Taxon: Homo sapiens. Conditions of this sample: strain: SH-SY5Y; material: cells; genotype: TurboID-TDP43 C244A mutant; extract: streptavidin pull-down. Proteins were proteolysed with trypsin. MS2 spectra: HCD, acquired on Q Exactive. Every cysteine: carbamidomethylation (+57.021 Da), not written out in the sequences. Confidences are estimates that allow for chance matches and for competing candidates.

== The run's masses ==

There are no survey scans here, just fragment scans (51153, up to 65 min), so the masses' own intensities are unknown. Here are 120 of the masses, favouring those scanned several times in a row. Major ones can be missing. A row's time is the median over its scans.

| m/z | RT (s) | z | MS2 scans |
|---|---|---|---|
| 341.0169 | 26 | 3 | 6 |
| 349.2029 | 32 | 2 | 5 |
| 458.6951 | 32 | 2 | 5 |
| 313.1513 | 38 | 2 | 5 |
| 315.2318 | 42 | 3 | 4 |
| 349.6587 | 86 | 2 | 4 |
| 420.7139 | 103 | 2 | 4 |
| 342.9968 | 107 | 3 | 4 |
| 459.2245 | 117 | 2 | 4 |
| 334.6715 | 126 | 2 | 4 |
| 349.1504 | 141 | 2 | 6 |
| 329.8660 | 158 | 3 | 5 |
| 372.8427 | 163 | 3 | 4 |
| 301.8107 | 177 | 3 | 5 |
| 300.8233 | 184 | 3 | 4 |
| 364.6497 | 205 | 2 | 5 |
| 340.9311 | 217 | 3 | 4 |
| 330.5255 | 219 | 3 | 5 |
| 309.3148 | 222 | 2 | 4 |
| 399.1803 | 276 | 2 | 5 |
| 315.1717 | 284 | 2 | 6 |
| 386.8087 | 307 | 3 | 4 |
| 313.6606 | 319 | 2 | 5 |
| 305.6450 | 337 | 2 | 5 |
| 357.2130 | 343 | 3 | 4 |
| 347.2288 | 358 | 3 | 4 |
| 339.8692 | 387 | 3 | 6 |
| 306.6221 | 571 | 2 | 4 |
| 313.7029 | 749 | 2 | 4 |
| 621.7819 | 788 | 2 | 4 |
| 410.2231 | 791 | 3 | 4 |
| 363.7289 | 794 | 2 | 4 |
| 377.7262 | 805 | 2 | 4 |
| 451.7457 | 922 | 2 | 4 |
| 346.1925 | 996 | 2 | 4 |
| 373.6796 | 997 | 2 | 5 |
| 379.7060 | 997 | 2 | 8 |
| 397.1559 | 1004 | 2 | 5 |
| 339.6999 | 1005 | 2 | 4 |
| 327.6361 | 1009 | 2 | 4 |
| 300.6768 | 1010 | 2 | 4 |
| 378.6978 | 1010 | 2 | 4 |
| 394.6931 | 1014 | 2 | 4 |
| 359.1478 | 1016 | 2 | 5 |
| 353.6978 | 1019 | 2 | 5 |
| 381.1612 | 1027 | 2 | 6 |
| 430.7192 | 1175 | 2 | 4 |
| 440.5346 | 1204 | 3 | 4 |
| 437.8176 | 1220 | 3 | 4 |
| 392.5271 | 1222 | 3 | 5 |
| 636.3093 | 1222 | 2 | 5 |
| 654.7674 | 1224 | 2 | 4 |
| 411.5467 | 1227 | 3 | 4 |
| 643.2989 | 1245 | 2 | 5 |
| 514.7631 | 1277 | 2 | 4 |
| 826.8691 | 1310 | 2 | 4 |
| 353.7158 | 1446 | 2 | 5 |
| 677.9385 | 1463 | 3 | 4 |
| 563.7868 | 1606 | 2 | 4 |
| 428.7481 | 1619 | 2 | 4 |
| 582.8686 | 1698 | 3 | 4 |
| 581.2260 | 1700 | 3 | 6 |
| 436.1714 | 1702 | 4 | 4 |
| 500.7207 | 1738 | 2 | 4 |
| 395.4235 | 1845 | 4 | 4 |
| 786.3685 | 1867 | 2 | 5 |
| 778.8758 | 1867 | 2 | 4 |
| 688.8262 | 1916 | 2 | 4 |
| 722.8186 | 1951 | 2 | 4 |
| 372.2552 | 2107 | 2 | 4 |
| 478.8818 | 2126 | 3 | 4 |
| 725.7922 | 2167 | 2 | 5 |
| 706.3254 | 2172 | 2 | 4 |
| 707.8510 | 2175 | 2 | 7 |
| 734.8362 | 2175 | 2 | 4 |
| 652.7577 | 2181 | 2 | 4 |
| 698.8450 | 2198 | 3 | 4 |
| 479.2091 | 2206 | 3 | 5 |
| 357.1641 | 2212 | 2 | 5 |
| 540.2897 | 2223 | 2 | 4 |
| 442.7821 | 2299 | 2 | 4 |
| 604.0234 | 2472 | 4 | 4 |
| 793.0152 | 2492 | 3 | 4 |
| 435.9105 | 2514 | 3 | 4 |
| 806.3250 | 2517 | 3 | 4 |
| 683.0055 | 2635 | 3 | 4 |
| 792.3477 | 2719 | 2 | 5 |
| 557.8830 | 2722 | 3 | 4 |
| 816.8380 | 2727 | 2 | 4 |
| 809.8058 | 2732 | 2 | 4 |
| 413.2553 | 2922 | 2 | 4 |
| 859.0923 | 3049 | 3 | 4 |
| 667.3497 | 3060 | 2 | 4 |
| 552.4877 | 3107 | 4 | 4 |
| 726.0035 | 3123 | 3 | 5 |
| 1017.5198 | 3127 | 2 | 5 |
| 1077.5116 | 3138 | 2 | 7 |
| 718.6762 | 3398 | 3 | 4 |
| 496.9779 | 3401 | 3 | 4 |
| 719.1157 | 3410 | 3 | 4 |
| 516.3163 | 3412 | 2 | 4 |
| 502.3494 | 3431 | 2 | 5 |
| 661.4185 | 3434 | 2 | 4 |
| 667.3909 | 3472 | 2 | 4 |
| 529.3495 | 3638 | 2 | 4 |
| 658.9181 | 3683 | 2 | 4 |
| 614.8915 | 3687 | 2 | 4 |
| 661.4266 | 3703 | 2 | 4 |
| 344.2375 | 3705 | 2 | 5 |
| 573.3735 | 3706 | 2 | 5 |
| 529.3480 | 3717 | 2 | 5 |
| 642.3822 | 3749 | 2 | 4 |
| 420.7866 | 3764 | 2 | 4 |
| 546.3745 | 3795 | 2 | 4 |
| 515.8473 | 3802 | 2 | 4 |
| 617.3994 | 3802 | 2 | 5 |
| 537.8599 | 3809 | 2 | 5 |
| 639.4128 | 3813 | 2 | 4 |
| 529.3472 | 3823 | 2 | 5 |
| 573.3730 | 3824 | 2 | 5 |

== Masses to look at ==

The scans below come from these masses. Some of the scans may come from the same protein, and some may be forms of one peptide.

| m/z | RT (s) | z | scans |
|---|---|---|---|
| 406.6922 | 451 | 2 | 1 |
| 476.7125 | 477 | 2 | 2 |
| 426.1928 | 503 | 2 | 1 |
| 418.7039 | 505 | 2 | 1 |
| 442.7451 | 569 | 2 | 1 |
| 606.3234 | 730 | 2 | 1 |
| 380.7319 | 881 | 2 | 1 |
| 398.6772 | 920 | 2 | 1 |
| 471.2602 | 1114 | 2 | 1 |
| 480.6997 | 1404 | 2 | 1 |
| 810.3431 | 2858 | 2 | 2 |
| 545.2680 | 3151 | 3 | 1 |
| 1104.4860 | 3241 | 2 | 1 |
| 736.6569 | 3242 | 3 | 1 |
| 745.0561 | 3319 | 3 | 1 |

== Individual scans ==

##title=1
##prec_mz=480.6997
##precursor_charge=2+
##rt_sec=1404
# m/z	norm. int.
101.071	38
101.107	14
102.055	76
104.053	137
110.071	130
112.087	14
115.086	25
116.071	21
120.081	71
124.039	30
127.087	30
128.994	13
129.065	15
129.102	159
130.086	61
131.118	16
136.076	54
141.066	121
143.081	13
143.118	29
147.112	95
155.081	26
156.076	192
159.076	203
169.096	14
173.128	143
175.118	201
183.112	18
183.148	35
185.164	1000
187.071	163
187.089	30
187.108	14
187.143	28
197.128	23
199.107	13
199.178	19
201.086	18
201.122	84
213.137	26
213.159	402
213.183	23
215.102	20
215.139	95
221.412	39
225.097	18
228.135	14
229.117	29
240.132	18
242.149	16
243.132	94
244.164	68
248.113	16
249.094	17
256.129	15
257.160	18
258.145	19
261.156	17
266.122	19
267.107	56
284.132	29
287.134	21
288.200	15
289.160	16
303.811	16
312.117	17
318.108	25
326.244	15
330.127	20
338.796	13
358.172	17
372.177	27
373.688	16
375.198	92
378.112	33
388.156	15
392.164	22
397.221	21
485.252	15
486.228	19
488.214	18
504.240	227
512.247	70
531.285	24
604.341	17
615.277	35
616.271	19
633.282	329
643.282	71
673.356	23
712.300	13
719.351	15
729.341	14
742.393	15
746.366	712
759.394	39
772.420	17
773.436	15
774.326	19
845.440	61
Peptide: GEMMDLQH
Confidence in the match: 85%
Alternative assignments: nothing close
Source protein: L-lactate dehydrogenase A chain (LDHA, P00338) (or a close relative)
Marked peaks: 156.076 is y1, 284.132 is y2, 397.221 is y3, 512.247 is y4, 643.282 is y5, 774.326 is y6, 187.071 is b2, 318.108 is b3, 266.122 is y2-H2O, 267.107 is y2-NH3, 248.113 is y4-NH3^2, 159.076 is a2, 101.071 is imm(Q), 102.055 is imm(E), 104.053 is imm(M), 110.071 is imm(H)

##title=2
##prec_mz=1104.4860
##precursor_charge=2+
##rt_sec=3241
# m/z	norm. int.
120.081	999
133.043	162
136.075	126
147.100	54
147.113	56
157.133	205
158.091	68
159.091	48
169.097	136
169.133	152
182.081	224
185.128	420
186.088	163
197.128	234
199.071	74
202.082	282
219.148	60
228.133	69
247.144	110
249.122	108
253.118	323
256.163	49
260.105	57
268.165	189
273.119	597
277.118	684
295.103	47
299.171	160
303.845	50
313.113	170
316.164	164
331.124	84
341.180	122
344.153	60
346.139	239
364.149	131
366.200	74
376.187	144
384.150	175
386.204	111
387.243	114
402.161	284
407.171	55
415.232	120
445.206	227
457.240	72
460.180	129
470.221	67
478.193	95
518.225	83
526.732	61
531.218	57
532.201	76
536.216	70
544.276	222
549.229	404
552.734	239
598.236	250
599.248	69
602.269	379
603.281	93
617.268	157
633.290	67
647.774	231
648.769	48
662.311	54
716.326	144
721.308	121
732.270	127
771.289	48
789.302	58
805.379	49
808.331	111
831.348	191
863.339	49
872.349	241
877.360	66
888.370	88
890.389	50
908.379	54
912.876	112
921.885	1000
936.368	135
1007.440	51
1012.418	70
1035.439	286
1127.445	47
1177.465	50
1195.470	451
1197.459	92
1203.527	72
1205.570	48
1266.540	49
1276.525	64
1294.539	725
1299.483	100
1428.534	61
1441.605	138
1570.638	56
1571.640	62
Peptide: VPAFEGDDGFCVFESNAIAY
Confidence in the match: 95%
Alternative assignments: nothing close
Source protein: Elongation factor 1-gamma (EEF1G, P26641)
Marked peaks: 182.081 is y1, 253.118 is y2, 366.200 is y3, 197.128 is b2, 268.165 is b3, 415.232 is b4, 544.276 is b5, 716.326 is b7, 831.348 is b8, 888.370 is b9, 1035.439 is b10, 1195.470 is b11, 1294.539 is b12, 1441.605 is b13, 1570.638 is b14, 1177.465 is b11-H2O, 1276.525 is b12-H2O, 169.133 is a2, 1007.440 is a10, 1266.540 is a12, 256.163 is AIA internal, 273.119 is SNA internal, 299.171 is NAI internal, 313.113 is ESN-H2O internal, 316.164 is PAF internal, 331.124 is ESN internal, 346.139 is FES-H2O internal, 364.149 is FES internal, 376.187 is VFE internal, 386.204 is SNAI internal, 402.161 is ESNA internal, 407.171 is FCV internal, 445.206 is PAFE internal, 478.193 is FESN internal, 536.216 is CVFE internal, 120.081 is imm(F), 133.043 is imm(C(cam)), 136.075 is imm(Y), 1571.640 is b14 isotope

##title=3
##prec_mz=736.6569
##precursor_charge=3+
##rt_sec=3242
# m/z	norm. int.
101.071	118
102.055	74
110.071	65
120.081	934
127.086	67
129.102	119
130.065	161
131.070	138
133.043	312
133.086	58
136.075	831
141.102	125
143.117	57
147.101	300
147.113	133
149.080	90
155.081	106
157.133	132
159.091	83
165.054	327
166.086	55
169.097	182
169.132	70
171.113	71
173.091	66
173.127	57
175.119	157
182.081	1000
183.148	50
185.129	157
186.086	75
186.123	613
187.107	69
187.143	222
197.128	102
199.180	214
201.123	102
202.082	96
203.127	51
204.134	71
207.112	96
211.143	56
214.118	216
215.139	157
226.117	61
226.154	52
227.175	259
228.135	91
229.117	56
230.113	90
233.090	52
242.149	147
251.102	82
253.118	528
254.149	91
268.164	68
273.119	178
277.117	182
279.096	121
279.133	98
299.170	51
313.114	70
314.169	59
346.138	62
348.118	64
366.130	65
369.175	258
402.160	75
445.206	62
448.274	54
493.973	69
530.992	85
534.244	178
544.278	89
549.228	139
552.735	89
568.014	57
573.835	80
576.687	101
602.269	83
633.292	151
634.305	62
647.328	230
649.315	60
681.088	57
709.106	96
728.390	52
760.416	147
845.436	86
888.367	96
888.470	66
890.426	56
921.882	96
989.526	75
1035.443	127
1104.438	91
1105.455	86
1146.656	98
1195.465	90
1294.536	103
Same neutral mass as scan 2, in a different charge state and at about the same time. The peaks in common include that scan's b3, b5, b9, b10, b11, b12, y1 and y2.
Peptide: VPAFEGDDGFCVFESNAIAY
Confidence in the match: 90%
Alternative assignments: nothing close
Source protein: Elongation factor 1-gamma (EEF1G, P26641)
Marked peaks: 182.081 is y1, 253.118 is y2, 197.128 is b2, 268.164 is b3, 544.278 is b5, 888.367 is b9, 1035.443 is b10, 1195.465 is b11, 1294.536 is b12, 169.132 is a2, 273.119 is SNA internal, 299.170 is NAI internal, 402.160 is ESNA internal, 445.206 is PAFE internal, 102.055 is imm(E), 120.081 is imm(F), 133.043 is imm(C(cam)), 136.075 is imm(Y)

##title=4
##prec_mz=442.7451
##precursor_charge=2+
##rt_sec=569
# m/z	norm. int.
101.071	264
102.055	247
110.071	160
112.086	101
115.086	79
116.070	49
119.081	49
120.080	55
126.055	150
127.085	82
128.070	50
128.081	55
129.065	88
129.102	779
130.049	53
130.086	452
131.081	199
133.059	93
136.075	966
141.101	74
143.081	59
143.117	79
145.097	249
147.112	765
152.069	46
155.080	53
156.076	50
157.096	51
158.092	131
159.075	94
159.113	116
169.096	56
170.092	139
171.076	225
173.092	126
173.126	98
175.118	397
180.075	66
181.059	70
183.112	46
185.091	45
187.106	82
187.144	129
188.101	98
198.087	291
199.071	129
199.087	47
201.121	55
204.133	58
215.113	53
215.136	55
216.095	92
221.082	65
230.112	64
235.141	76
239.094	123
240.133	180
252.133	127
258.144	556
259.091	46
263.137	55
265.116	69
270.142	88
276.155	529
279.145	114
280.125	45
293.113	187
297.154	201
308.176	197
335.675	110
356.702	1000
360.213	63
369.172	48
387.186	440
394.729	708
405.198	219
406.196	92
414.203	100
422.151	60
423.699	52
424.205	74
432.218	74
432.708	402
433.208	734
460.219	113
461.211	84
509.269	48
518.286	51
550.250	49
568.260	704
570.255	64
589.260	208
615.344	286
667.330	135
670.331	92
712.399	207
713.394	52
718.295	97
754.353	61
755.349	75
Peptide: TAPPGSAVGK
Confidence in the match: 95%
Alternative assignments: nothing close
Source protein: Death-inducer obliterator 1 (DIDO1, Q9BTC0)
Marked peaks: 147.112 is y1, 204.133 is y2, 518.286 is y6, 615.344 is y7, 308.176 is y7^2, 712.399 is y8, 356.702 is y8^2, 173.092 is b2, 270.142 is b3, 129.102 is y1-H2O, 130.086 is y1-NH3, 187.106 is y2-NH3, 155.080 is b2-H2O, 252.133 is b3-H2O, 145.097 is a2, 198.087 is GSA-H2O internal, 216.095 is GSA internal, 240.133 is SAV-H2O internal, 258.144 is SAV internal, 509.269 is PPGSAV internal

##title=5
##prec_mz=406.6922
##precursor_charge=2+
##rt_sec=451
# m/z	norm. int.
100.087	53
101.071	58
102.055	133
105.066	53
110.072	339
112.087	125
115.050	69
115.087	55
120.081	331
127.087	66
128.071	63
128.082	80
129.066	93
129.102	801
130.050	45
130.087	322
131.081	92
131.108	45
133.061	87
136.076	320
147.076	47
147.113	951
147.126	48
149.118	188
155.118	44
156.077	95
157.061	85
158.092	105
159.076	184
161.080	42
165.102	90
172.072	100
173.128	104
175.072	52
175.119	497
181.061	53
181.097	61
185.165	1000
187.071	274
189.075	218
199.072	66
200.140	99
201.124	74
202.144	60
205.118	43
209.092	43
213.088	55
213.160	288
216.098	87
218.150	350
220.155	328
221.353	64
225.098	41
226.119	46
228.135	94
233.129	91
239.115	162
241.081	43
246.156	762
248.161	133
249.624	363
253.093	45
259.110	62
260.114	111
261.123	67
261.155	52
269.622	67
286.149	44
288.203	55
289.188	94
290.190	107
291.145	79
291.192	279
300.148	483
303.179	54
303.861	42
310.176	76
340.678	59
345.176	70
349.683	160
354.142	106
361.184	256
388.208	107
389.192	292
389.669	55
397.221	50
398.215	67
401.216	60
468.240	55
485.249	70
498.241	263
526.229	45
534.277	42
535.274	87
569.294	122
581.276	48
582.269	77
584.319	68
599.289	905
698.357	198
Peptide: NETGYTK
Confidence in the match: 90%
Alternative assignments: nothing close
Source protein: E3 ubiquitin-protein ligase RBBP6 (RBBP6, Q7Z6E9)
Marked peaks: 147.113 is y1, 248.161 is y2, 468.240 is y4, 569.294 is y5, 129.102 is y1-H2O, 130.087 is y1-NH3, 216.098 is a2, 102.055 is imm(E), 136.076 is imm(Y)

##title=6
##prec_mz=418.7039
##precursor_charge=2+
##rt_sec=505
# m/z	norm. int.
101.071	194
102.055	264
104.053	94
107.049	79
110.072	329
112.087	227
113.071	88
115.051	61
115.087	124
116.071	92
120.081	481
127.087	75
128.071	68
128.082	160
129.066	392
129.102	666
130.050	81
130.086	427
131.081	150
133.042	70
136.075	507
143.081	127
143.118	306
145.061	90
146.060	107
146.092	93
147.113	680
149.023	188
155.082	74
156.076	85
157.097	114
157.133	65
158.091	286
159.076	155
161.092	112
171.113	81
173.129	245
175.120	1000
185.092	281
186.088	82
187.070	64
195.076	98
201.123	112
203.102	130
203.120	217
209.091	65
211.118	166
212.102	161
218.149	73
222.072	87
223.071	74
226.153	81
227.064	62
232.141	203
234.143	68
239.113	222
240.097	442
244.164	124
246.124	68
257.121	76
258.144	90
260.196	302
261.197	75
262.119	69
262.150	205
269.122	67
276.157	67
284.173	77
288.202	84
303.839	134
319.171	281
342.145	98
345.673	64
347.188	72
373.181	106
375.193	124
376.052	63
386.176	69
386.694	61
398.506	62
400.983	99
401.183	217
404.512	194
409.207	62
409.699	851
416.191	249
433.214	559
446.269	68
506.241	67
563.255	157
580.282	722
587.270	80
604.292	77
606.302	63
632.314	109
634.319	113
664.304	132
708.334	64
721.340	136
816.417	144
Peptide: QQFNSGR
Confidence in the match: 99%
Alternative assignments: nothing close
Source protein: SR-related and CTD-associated factor 4 (SCAF4, O95104)
Marked peaks: 175.120 is y1, 232.141 is y2, 319.171 is y3, 433.214 is y4, 580.282 is y5, 708.334 is y6, 257.121 is b2, 158.091 is y1-NH3, 416.191 is y4-NH3, 563.255 is y5-NH3, 345.673 is y6-H2O^2, 239.113 is b2-H2O, 240.097 is b2-NH3, 386.176 is b3-H2O, 101.071 is a1, 409.699 is prec-H2O^2, 112.087 is imm(R-NH3), 120.081 is imm(F)

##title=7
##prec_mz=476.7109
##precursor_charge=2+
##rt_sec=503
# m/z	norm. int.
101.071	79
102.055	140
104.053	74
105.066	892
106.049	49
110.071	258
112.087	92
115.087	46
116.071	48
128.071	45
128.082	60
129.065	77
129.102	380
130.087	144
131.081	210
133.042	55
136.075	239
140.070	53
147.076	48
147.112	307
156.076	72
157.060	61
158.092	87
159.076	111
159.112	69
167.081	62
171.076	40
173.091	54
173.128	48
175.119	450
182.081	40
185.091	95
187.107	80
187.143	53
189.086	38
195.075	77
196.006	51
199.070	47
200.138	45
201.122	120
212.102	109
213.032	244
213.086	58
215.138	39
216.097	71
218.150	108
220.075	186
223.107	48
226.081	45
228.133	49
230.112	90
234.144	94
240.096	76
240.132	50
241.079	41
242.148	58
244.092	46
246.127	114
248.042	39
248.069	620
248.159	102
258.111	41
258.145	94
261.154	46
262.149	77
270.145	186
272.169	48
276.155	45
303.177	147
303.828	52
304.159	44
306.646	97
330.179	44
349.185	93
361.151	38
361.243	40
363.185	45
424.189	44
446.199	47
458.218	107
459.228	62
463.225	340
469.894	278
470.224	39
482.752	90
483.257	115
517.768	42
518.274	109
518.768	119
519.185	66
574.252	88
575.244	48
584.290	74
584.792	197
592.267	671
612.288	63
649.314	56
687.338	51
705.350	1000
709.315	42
Peptide: SCLENSSR
Confidence in the match: 99%
Alternative assignments: nothing close
Source protein: DNA-directed RNA polymerase II subunit RPB2 (POLR2B, P30876)
Marked peaks: 175.119 is y1, 262.149 is y2, 349.185 is y3, 463.225 is y4, 592.267 is y5, 705.350 is y6, 248.069 is b2, 361.151 is b3, 158.092 is y1-NH3, 446.199 is y4-NH3, 223.107 is y4-H2O^2, 574.252 is y5-H2O, 575.244 is y5-NH3, 687.338 is y6-H2O, 424.189 is y7-H2O^2, 220.075 is a2, 102.055 is imm(E), 112.087 is imm(R-NH3), 133.042 is imm(C(cam))

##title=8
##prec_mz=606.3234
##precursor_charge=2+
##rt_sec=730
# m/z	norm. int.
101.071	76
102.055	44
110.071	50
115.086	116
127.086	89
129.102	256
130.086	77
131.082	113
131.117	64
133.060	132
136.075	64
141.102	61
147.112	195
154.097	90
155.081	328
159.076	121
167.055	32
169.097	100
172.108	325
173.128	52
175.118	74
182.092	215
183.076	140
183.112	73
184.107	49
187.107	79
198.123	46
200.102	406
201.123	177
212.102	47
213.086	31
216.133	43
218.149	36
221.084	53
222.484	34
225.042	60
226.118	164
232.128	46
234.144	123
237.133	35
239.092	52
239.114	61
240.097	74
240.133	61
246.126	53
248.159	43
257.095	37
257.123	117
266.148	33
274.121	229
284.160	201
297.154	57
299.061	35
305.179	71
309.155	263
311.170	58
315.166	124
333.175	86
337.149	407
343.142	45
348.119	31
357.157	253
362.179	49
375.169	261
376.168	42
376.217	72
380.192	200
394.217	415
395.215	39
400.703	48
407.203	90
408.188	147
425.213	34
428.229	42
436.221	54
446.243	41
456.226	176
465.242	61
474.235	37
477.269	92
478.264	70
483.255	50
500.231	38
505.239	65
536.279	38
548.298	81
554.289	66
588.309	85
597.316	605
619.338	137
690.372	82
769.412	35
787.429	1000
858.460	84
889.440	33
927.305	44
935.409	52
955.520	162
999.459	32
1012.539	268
Peptide: QAGPAPAAATAASK
Confidence in the match: 99%
Alternative assignments: nothing close
Source protein: Death-inducer obliterator 1 (DIDO1, Q9BTC0)
Marked peaks: 147.112 is y1, 234.144 is y2, 305.179 is y3, 376.217 is y4, 477.269 is y5, 548.298 is y6, 619.338 is y7, 690.372 is y8, 787.429 is y9, 394.217 is y9^2, 858.460 is y10, 955.520 is y11, 478.264 is y11^2, 1012.539 is y12, 200.102 is b2, 257.123 is b3, 425.213 is b5, 129.102 is y1-H2O, 130.086 is y1-NH3, 216.133 is y2-H2O, 769.412 is y9-H2O, 182.092 is b2-H2O, 183.076 is b2-NH3, 239.114 is b3-H2O, 240.097 is b3-NH3, 337.149 is b4-NH3, 407.203 is b5-H2O, 408.188 is b5-NH3, 505.239 is b6-NH3, 889.440 is b11-H2O, 101.071 is a1, 172.108 is a2, 597.316 is prec-H2O^2, 127.086 is GP-CO internal, 131.082 is AS-CO internal, 141.102 is PA-CO internal, 155.081 is GP internal, 159.076 is AS internal, 169.097 is PA internal, 226.118 is AGP internal, 240.133 is APA internal, 266.148 is PAP internal, 297.154 is AGPA internal, 311.170 is APAA internal, 315.166 is AAAT internal, 483.255 is PAAATA internal

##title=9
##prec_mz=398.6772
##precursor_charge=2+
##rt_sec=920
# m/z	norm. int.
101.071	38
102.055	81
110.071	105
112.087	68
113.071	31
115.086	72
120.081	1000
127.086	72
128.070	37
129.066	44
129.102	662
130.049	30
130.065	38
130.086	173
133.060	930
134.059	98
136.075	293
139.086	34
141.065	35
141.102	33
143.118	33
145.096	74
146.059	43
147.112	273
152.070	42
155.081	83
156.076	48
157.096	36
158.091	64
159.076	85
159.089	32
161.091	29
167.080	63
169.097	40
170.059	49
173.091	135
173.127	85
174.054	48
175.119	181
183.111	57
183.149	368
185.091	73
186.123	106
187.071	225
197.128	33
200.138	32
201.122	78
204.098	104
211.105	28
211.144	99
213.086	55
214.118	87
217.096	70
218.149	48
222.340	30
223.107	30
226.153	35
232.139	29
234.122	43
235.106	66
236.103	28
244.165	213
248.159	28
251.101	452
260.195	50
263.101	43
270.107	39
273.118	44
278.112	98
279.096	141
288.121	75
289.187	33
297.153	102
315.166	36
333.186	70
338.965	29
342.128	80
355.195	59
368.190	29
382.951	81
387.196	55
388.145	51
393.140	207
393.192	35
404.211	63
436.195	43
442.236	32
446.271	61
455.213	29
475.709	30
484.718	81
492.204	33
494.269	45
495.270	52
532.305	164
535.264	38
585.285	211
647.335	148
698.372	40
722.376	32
Peptide: DYNVTAN
Confidence in the match: 90%
Alternative assignments: nothing close
Source protein: L-lactate dehydrogenase A chain (LDHA, P00338)
Marked peaks: 133.060 is y1, 204.098 is y2, 404.211 is y4, 279.096 is b2, 393.140 is b3, 492.204 is b4, 187.071 is y2-NH3, 288.121 is y3-NH3, 251.101 is a2, 297.153 is NVT-H2O internal, 315.166 is NVT internal, 136.075 is imm(Y)

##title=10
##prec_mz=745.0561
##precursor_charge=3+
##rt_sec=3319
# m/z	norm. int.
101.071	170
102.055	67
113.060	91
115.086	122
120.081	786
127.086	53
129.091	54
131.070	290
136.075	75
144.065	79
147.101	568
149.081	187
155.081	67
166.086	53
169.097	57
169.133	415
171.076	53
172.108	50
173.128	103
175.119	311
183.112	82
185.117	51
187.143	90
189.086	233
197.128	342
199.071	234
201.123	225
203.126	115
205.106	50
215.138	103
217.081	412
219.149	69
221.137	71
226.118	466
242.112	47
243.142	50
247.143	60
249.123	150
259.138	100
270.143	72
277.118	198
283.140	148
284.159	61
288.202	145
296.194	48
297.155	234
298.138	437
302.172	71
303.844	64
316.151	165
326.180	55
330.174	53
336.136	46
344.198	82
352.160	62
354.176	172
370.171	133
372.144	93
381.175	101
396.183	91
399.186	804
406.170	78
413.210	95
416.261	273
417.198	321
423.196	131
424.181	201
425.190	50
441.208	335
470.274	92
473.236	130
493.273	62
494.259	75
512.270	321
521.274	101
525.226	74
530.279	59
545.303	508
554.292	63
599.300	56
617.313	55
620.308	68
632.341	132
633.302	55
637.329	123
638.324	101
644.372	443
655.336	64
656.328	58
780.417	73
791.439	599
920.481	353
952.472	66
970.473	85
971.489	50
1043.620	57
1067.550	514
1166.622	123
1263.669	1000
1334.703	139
Peptide: DTVTISGPQAPVFEFVEQLR
Confidence in the match: 99%
Alternative assignments: nothing close
Source protein: Fatty acid synthase (FASN, P49327)
Marked peaks: 175.119 is y1, 288.202 is y2, 416.261 is y3, 545.303 is y4, 644.372 is y5, 791.439 is y6, 920.481 is y7, 1263.669 is y10, 632.341 is y10^2, 1334.703 is y11, 780.417 is y13^2, 217.081 is b2, 316.151 is b3, 417.198 is b4, 530.279 is b5, 617.313 is b6, 970.473 is b10, 199.071 is b2-H2O, 298.138 is b3-H2O, 399.186 is b4-H2O, 512.270 is b5-H2O, 599.300 is b6-H2O, 656.328 is b7-H2O, 952.472 is b10-H2O, 189.086 is a2, 127.086 is GP-CO internal, 155.081 is GP internal, 169.097 is AP internal, 169.133 is PV-CO internal, 173.128 is TV-CO internal, 183.112 is TV-H2O internal, 187.143 is TI-CO internal, 197.128 is PV internal, 201.123 is TV internal, 215.138 is TI internal, 219.149 is VF-CO internal, 226.118 is PQ internal, 242.112 is SGP internal, 247.143 is VF internal, 249.123 is FE-CO internal, 277.118 is FE internal, 283.140 is GPQ internal, 284.159 is TVT-H2O internal, 297.155 is PQA internal, 302.172 is TVT internal, 344.198 is PVF internal, 354.176 is GPQA internal, 370.171 is SGPQ internal, 473.236 is PVFE internal, 493.273 is PQAPV internal, 620.308 is PVFEF internal, 101.071 is imm(Q), 102.055 is imm(E), 120.081 is imm(F)

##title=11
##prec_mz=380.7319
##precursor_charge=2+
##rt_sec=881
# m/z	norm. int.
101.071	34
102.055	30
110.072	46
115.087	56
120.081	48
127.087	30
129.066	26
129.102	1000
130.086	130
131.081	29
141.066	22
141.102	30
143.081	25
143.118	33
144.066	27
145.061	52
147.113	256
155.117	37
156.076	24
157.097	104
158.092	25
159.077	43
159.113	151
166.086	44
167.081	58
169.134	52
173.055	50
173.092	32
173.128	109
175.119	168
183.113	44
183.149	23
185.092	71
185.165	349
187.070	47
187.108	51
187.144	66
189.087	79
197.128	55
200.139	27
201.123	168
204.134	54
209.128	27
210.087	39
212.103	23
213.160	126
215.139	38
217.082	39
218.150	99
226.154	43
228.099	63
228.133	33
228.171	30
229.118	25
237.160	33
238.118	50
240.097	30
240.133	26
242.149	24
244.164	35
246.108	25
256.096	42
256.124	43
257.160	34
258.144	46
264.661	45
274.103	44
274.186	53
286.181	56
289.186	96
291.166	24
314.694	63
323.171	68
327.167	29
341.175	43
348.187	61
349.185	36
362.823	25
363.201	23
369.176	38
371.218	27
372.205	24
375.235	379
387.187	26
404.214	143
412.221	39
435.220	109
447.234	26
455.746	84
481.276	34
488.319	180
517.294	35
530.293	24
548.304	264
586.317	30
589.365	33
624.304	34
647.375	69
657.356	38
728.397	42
Peptide: IVLSGSGK
Confidence in the match: 99%
Alternative assignments: nothing close
Source protein: U4/U6.U5 tri-snRNP-associated protein 1 (SART1, O43290)
Marked peaks: 147.113 is y1, 204.134 is y2, 291.166 is y3, 348.187 is y4, 435.220 is y5, 548.304 is y6, 647.375 is y7, 213.160 is b2, 129.102 is y1-H2O, 130.086 is y1-NH3, 187.108 is y2-NH3, 166.086 is y4-NH3^2, 530.293 is y6-H2O, 185.165 is a2, 240.133 is LSG-H2O internal, 258.144 is LSG internal

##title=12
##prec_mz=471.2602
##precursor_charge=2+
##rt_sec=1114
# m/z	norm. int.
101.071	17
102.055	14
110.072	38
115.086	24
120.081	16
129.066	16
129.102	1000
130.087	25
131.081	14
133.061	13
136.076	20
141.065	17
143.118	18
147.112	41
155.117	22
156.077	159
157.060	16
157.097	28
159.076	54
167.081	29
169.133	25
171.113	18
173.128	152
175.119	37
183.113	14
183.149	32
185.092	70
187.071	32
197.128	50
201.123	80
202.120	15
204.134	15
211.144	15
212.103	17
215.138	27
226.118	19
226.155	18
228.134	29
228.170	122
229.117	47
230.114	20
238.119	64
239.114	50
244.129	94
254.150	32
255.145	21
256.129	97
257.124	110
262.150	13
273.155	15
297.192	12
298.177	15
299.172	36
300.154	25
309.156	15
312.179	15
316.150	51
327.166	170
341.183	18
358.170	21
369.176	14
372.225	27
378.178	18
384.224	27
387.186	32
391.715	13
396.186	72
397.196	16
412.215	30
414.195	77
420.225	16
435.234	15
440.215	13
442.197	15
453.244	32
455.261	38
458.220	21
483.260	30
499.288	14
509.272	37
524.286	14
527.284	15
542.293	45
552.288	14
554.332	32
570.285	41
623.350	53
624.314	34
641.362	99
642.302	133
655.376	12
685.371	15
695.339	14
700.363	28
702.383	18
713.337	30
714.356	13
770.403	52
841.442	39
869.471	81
Peptide: AVGDPSPAVK picked at isotope +1
Confidence in the match: 70%
Alternative assignments: nothing close
Source protein: Cell adhesion molecule DSCAM (DSCAM, O60469), if the peptide is right
Marked peaks: 147.112 is y1, 770.403 is y8, 869.471 is y9, 171.113 is b2, 228.134 is b3, 440.215 is b5, 695.339 is b8, 129.102 is y1-H2O, 130.087 is y1-NH3, 228.170 is y2-H2O, 143.118 is a2, 412.215 is a5

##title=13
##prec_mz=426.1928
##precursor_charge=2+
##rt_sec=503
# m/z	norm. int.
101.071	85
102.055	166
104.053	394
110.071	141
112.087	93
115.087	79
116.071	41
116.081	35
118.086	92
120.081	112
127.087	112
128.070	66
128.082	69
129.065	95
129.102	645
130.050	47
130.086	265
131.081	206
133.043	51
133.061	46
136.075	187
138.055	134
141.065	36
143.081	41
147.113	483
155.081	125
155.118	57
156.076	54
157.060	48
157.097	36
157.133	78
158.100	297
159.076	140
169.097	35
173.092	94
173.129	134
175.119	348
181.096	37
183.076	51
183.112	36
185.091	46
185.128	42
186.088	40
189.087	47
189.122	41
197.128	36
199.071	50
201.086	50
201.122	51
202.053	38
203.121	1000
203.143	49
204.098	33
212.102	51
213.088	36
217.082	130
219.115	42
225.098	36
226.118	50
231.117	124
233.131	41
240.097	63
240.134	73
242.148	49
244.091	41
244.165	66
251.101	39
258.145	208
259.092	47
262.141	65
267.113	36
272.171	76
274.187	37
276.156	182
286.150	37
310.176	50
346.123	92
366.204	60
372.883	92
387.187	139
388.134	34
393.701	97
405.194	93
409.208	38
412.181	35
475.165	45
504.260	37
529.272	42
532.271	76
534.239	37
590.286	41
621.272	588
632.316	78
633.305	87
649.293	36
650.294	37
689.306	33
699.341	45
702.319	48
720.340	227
Peptide: MVSEEEK
Confidence in the match: 99%
Alternative assignments: nothing close
Source protein: Coiled-coil domain-containing protein 43 (CCDC43, Q96MW1)
Marked peaks: 147.113 is y1, 276.156 is y2, 405.194 is y3, 534.239 is y4, 621.272 is y5, 720.340 is y6, 231.117 is b2, 129.102 is y1-H2O, 130.086 is y1-NH3, 258.145 is y2-H2O, 387.187 is y3-H2O, 203.121 is a2, 346.123 is SEE internal, 388.134 is EEE internal, 475.165 is SEEE internal, 102.055 is imm(E), 104.053 is imm(M)

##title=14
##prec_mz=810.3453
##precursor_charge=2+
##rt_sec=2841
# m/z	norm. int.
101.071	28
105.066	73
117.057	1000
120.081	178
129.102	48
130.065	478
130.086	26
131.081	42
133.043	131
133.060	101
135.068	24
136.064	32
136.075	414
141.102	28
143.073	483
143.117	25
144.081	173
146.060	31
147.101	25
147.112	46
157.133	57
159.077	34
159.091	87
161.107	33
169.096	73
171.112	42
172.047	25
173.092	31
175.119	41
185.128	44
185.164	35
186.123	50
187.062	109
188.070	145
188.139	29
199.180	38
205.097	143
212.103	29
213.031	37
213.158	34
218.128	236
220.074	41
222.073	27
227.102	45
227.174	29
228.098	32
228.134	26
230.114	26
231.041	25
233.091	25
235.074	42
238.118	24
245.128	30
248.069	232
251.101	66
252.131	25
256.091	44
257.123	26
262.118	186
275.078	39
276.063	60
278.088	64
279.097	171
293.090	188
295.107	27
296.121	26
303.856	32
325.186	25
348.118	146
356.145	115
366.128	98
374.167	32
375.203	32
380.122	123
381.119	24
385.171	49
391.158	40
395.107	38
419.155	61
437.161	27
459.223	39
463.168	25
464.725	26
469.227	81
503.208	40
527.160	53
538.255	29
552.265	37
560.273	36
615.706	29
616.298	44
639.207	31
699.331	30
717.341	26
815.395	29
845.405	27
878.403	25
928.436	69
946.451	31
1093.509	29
Peptide: FPEELTQTFM(ox)SCN
Confidence in the match: 90%
Alternative assignments: nothing close
Source protein: Elongation factor 1-gamma (EEF1G, P26641)
Marked peaks: 133.060 is y1, 293.090 is y2, 380.122 is y3, 527.160 is y4, 245.128 is b2, 374.167 is b3, 503.208 is b4, 616.298 is b5, 717.341 is b6, 845.405 is b7, 946.451 is b8, 1093.509 is b9, 275.078 is y2-H2O, 276.063 is y2-NH3, 699.331 is b6-H2O, 928.436 is b8-H2O, 101.071 is imm(Q), 120.081 is imm(F), 133.043 is imm(C(cam))

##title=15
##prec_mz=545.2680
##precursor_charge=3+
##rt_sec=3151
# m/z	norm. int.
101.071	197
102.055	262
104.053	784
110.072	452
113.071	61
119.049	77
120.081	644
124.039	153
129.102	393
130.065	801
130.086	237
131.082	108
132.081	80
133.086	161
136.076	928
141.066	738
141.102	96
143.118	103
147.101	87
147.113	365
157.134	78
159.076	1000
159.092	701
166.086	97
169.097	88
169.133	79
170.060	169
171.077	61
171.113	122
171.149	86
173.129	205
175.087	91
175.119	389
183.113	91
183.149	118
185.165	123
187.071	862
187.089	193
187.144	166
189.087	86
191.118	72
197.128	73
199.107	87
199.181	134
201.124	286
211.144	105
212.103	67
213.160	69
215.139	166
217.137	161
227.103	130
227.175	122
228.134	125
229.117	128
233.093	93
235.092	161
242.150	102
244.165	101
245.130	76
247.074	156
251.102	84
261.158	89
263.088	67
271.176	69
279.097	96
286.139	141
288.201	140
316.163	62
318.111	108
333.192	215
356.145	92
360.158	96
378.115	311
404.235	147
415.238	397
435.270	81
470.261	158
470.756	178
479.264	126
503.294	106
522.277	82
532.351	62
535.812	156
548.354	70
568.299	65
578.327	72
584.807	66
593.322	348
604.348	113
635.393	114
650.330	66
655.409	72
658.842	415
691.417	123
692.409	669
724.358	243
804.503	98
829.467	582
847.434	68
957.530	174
Relative to scan 1, the neutral mass is about 673.40 Da heavier. Recurring here: scan 1's b2 and b3. Moved by the same mass: scan 1's y1 to 829.467 (y7 here), y2 to 957.530 (y8 here).
Peptide: GEMMDLQHGSLFLR
Confidence in the match: 99%
Alternative assignments: nothing close
Source protein: L-lactate dehydrogenase A chain (LDHA, P00338)
Marked peaks: 175.119 is y1, 288.201 is y2, 435.270 is y3, 548.354 is y4, 635.393 is y5, 692.409 is y6, 829.467 is y7, 415.238 is y7^2, 957.530 is y8, 479.264 is y8^2, 535.812 is y9^2, 593.322 is y10^2, 658.842 is y11^2, 724.358 is y12^2, 187.071 is b2, 318.111 is b3, 271.176 is y2-NH3, 470.261 is y8-H2O^2, 470.756 is y8-NH3^2, 584.807 is y10-NH3^2, 650.330 is y11-NH3^2, 159.076 is a2, 173.129 is SL-CO internal, 183.113 is SL-H2O internal, 201.124 is SL internal, 229.117 is DL internal, 235.092 is MM-CO internal, 242.150 is LQ internal, 247.074 is MD internal, 261.158 is LF internal, 263.088 is MM internal, 360.158 is MDL internal, 378.115 is MMD internal, 101.071 is imm(Q), 102.055 is imm(E), 104.053 is imm(M), 110.072 is imm(H), 120.081 is imm(F)

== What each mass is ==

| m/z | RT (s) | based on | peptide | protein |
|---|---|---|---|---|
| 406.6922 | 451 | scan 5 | NETGYTK | RBBP6 |
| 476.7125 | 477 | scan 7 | SCLENSSR | POLR2B |
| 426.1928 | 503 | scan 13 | MVSEEEK | CCDC43 |
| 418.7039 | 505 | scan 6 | QQFNSGR | SCAF4 |
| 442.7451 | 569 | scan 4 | TAPPGSAVGK | DIDO1 |
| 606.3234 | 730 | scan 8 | QAGPAPAAATAASK | DIDO1 |
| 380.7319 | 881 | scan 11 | IVLSGSGK | SART1 |
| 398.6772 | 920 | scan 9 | DYNVTAN | LDHA |
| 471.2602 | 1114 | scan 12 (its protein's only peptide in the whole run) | AVGDPSPAVK picked at isotope +1 (uncertain) | DSCAM, if the peptide is right (rests on one peptide) |
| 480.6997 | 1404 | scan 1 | GEMMDLQH | LDHA (or a close relative) |
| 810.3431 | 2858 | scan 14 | FPEELTQTFM(ox)SCN | EEF1G |
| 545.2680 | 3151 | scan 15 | GEMMDLQHGSLFLR | LDHA |
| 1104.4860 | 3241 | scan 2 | VPAFEGDDGFCVFESNAIAY | EEF1G |
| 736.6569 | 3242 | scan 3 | VPAFEGDDGFCVFESNAIAY | EEF1G |
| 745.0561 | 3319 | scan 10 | DTVTISGPQAPVFEFVEQLR | FASN |

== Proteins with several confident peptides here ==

- Scans 1, 9 and 15: 3 peptides of L-lactate dehydrogenase A chain (LDHA, P00338). These scans cover residues 60-73 and 82-88 of its 332 residues. 1 of the peptides could also come from a close relative.
- Scans 2, 3 and 14: 2 peptides of Elongation factor 1-gamma (EEF1G, P26641). These scans cover residues 58-77 and 328-340 of its 437 residues.
- Scans 4 and 8: 2 peptides of Death-inducer obliterator 1 (DIDO1, Q9BTC0). These scans cover residues 550-559 and 613-626 of its 2240 residues.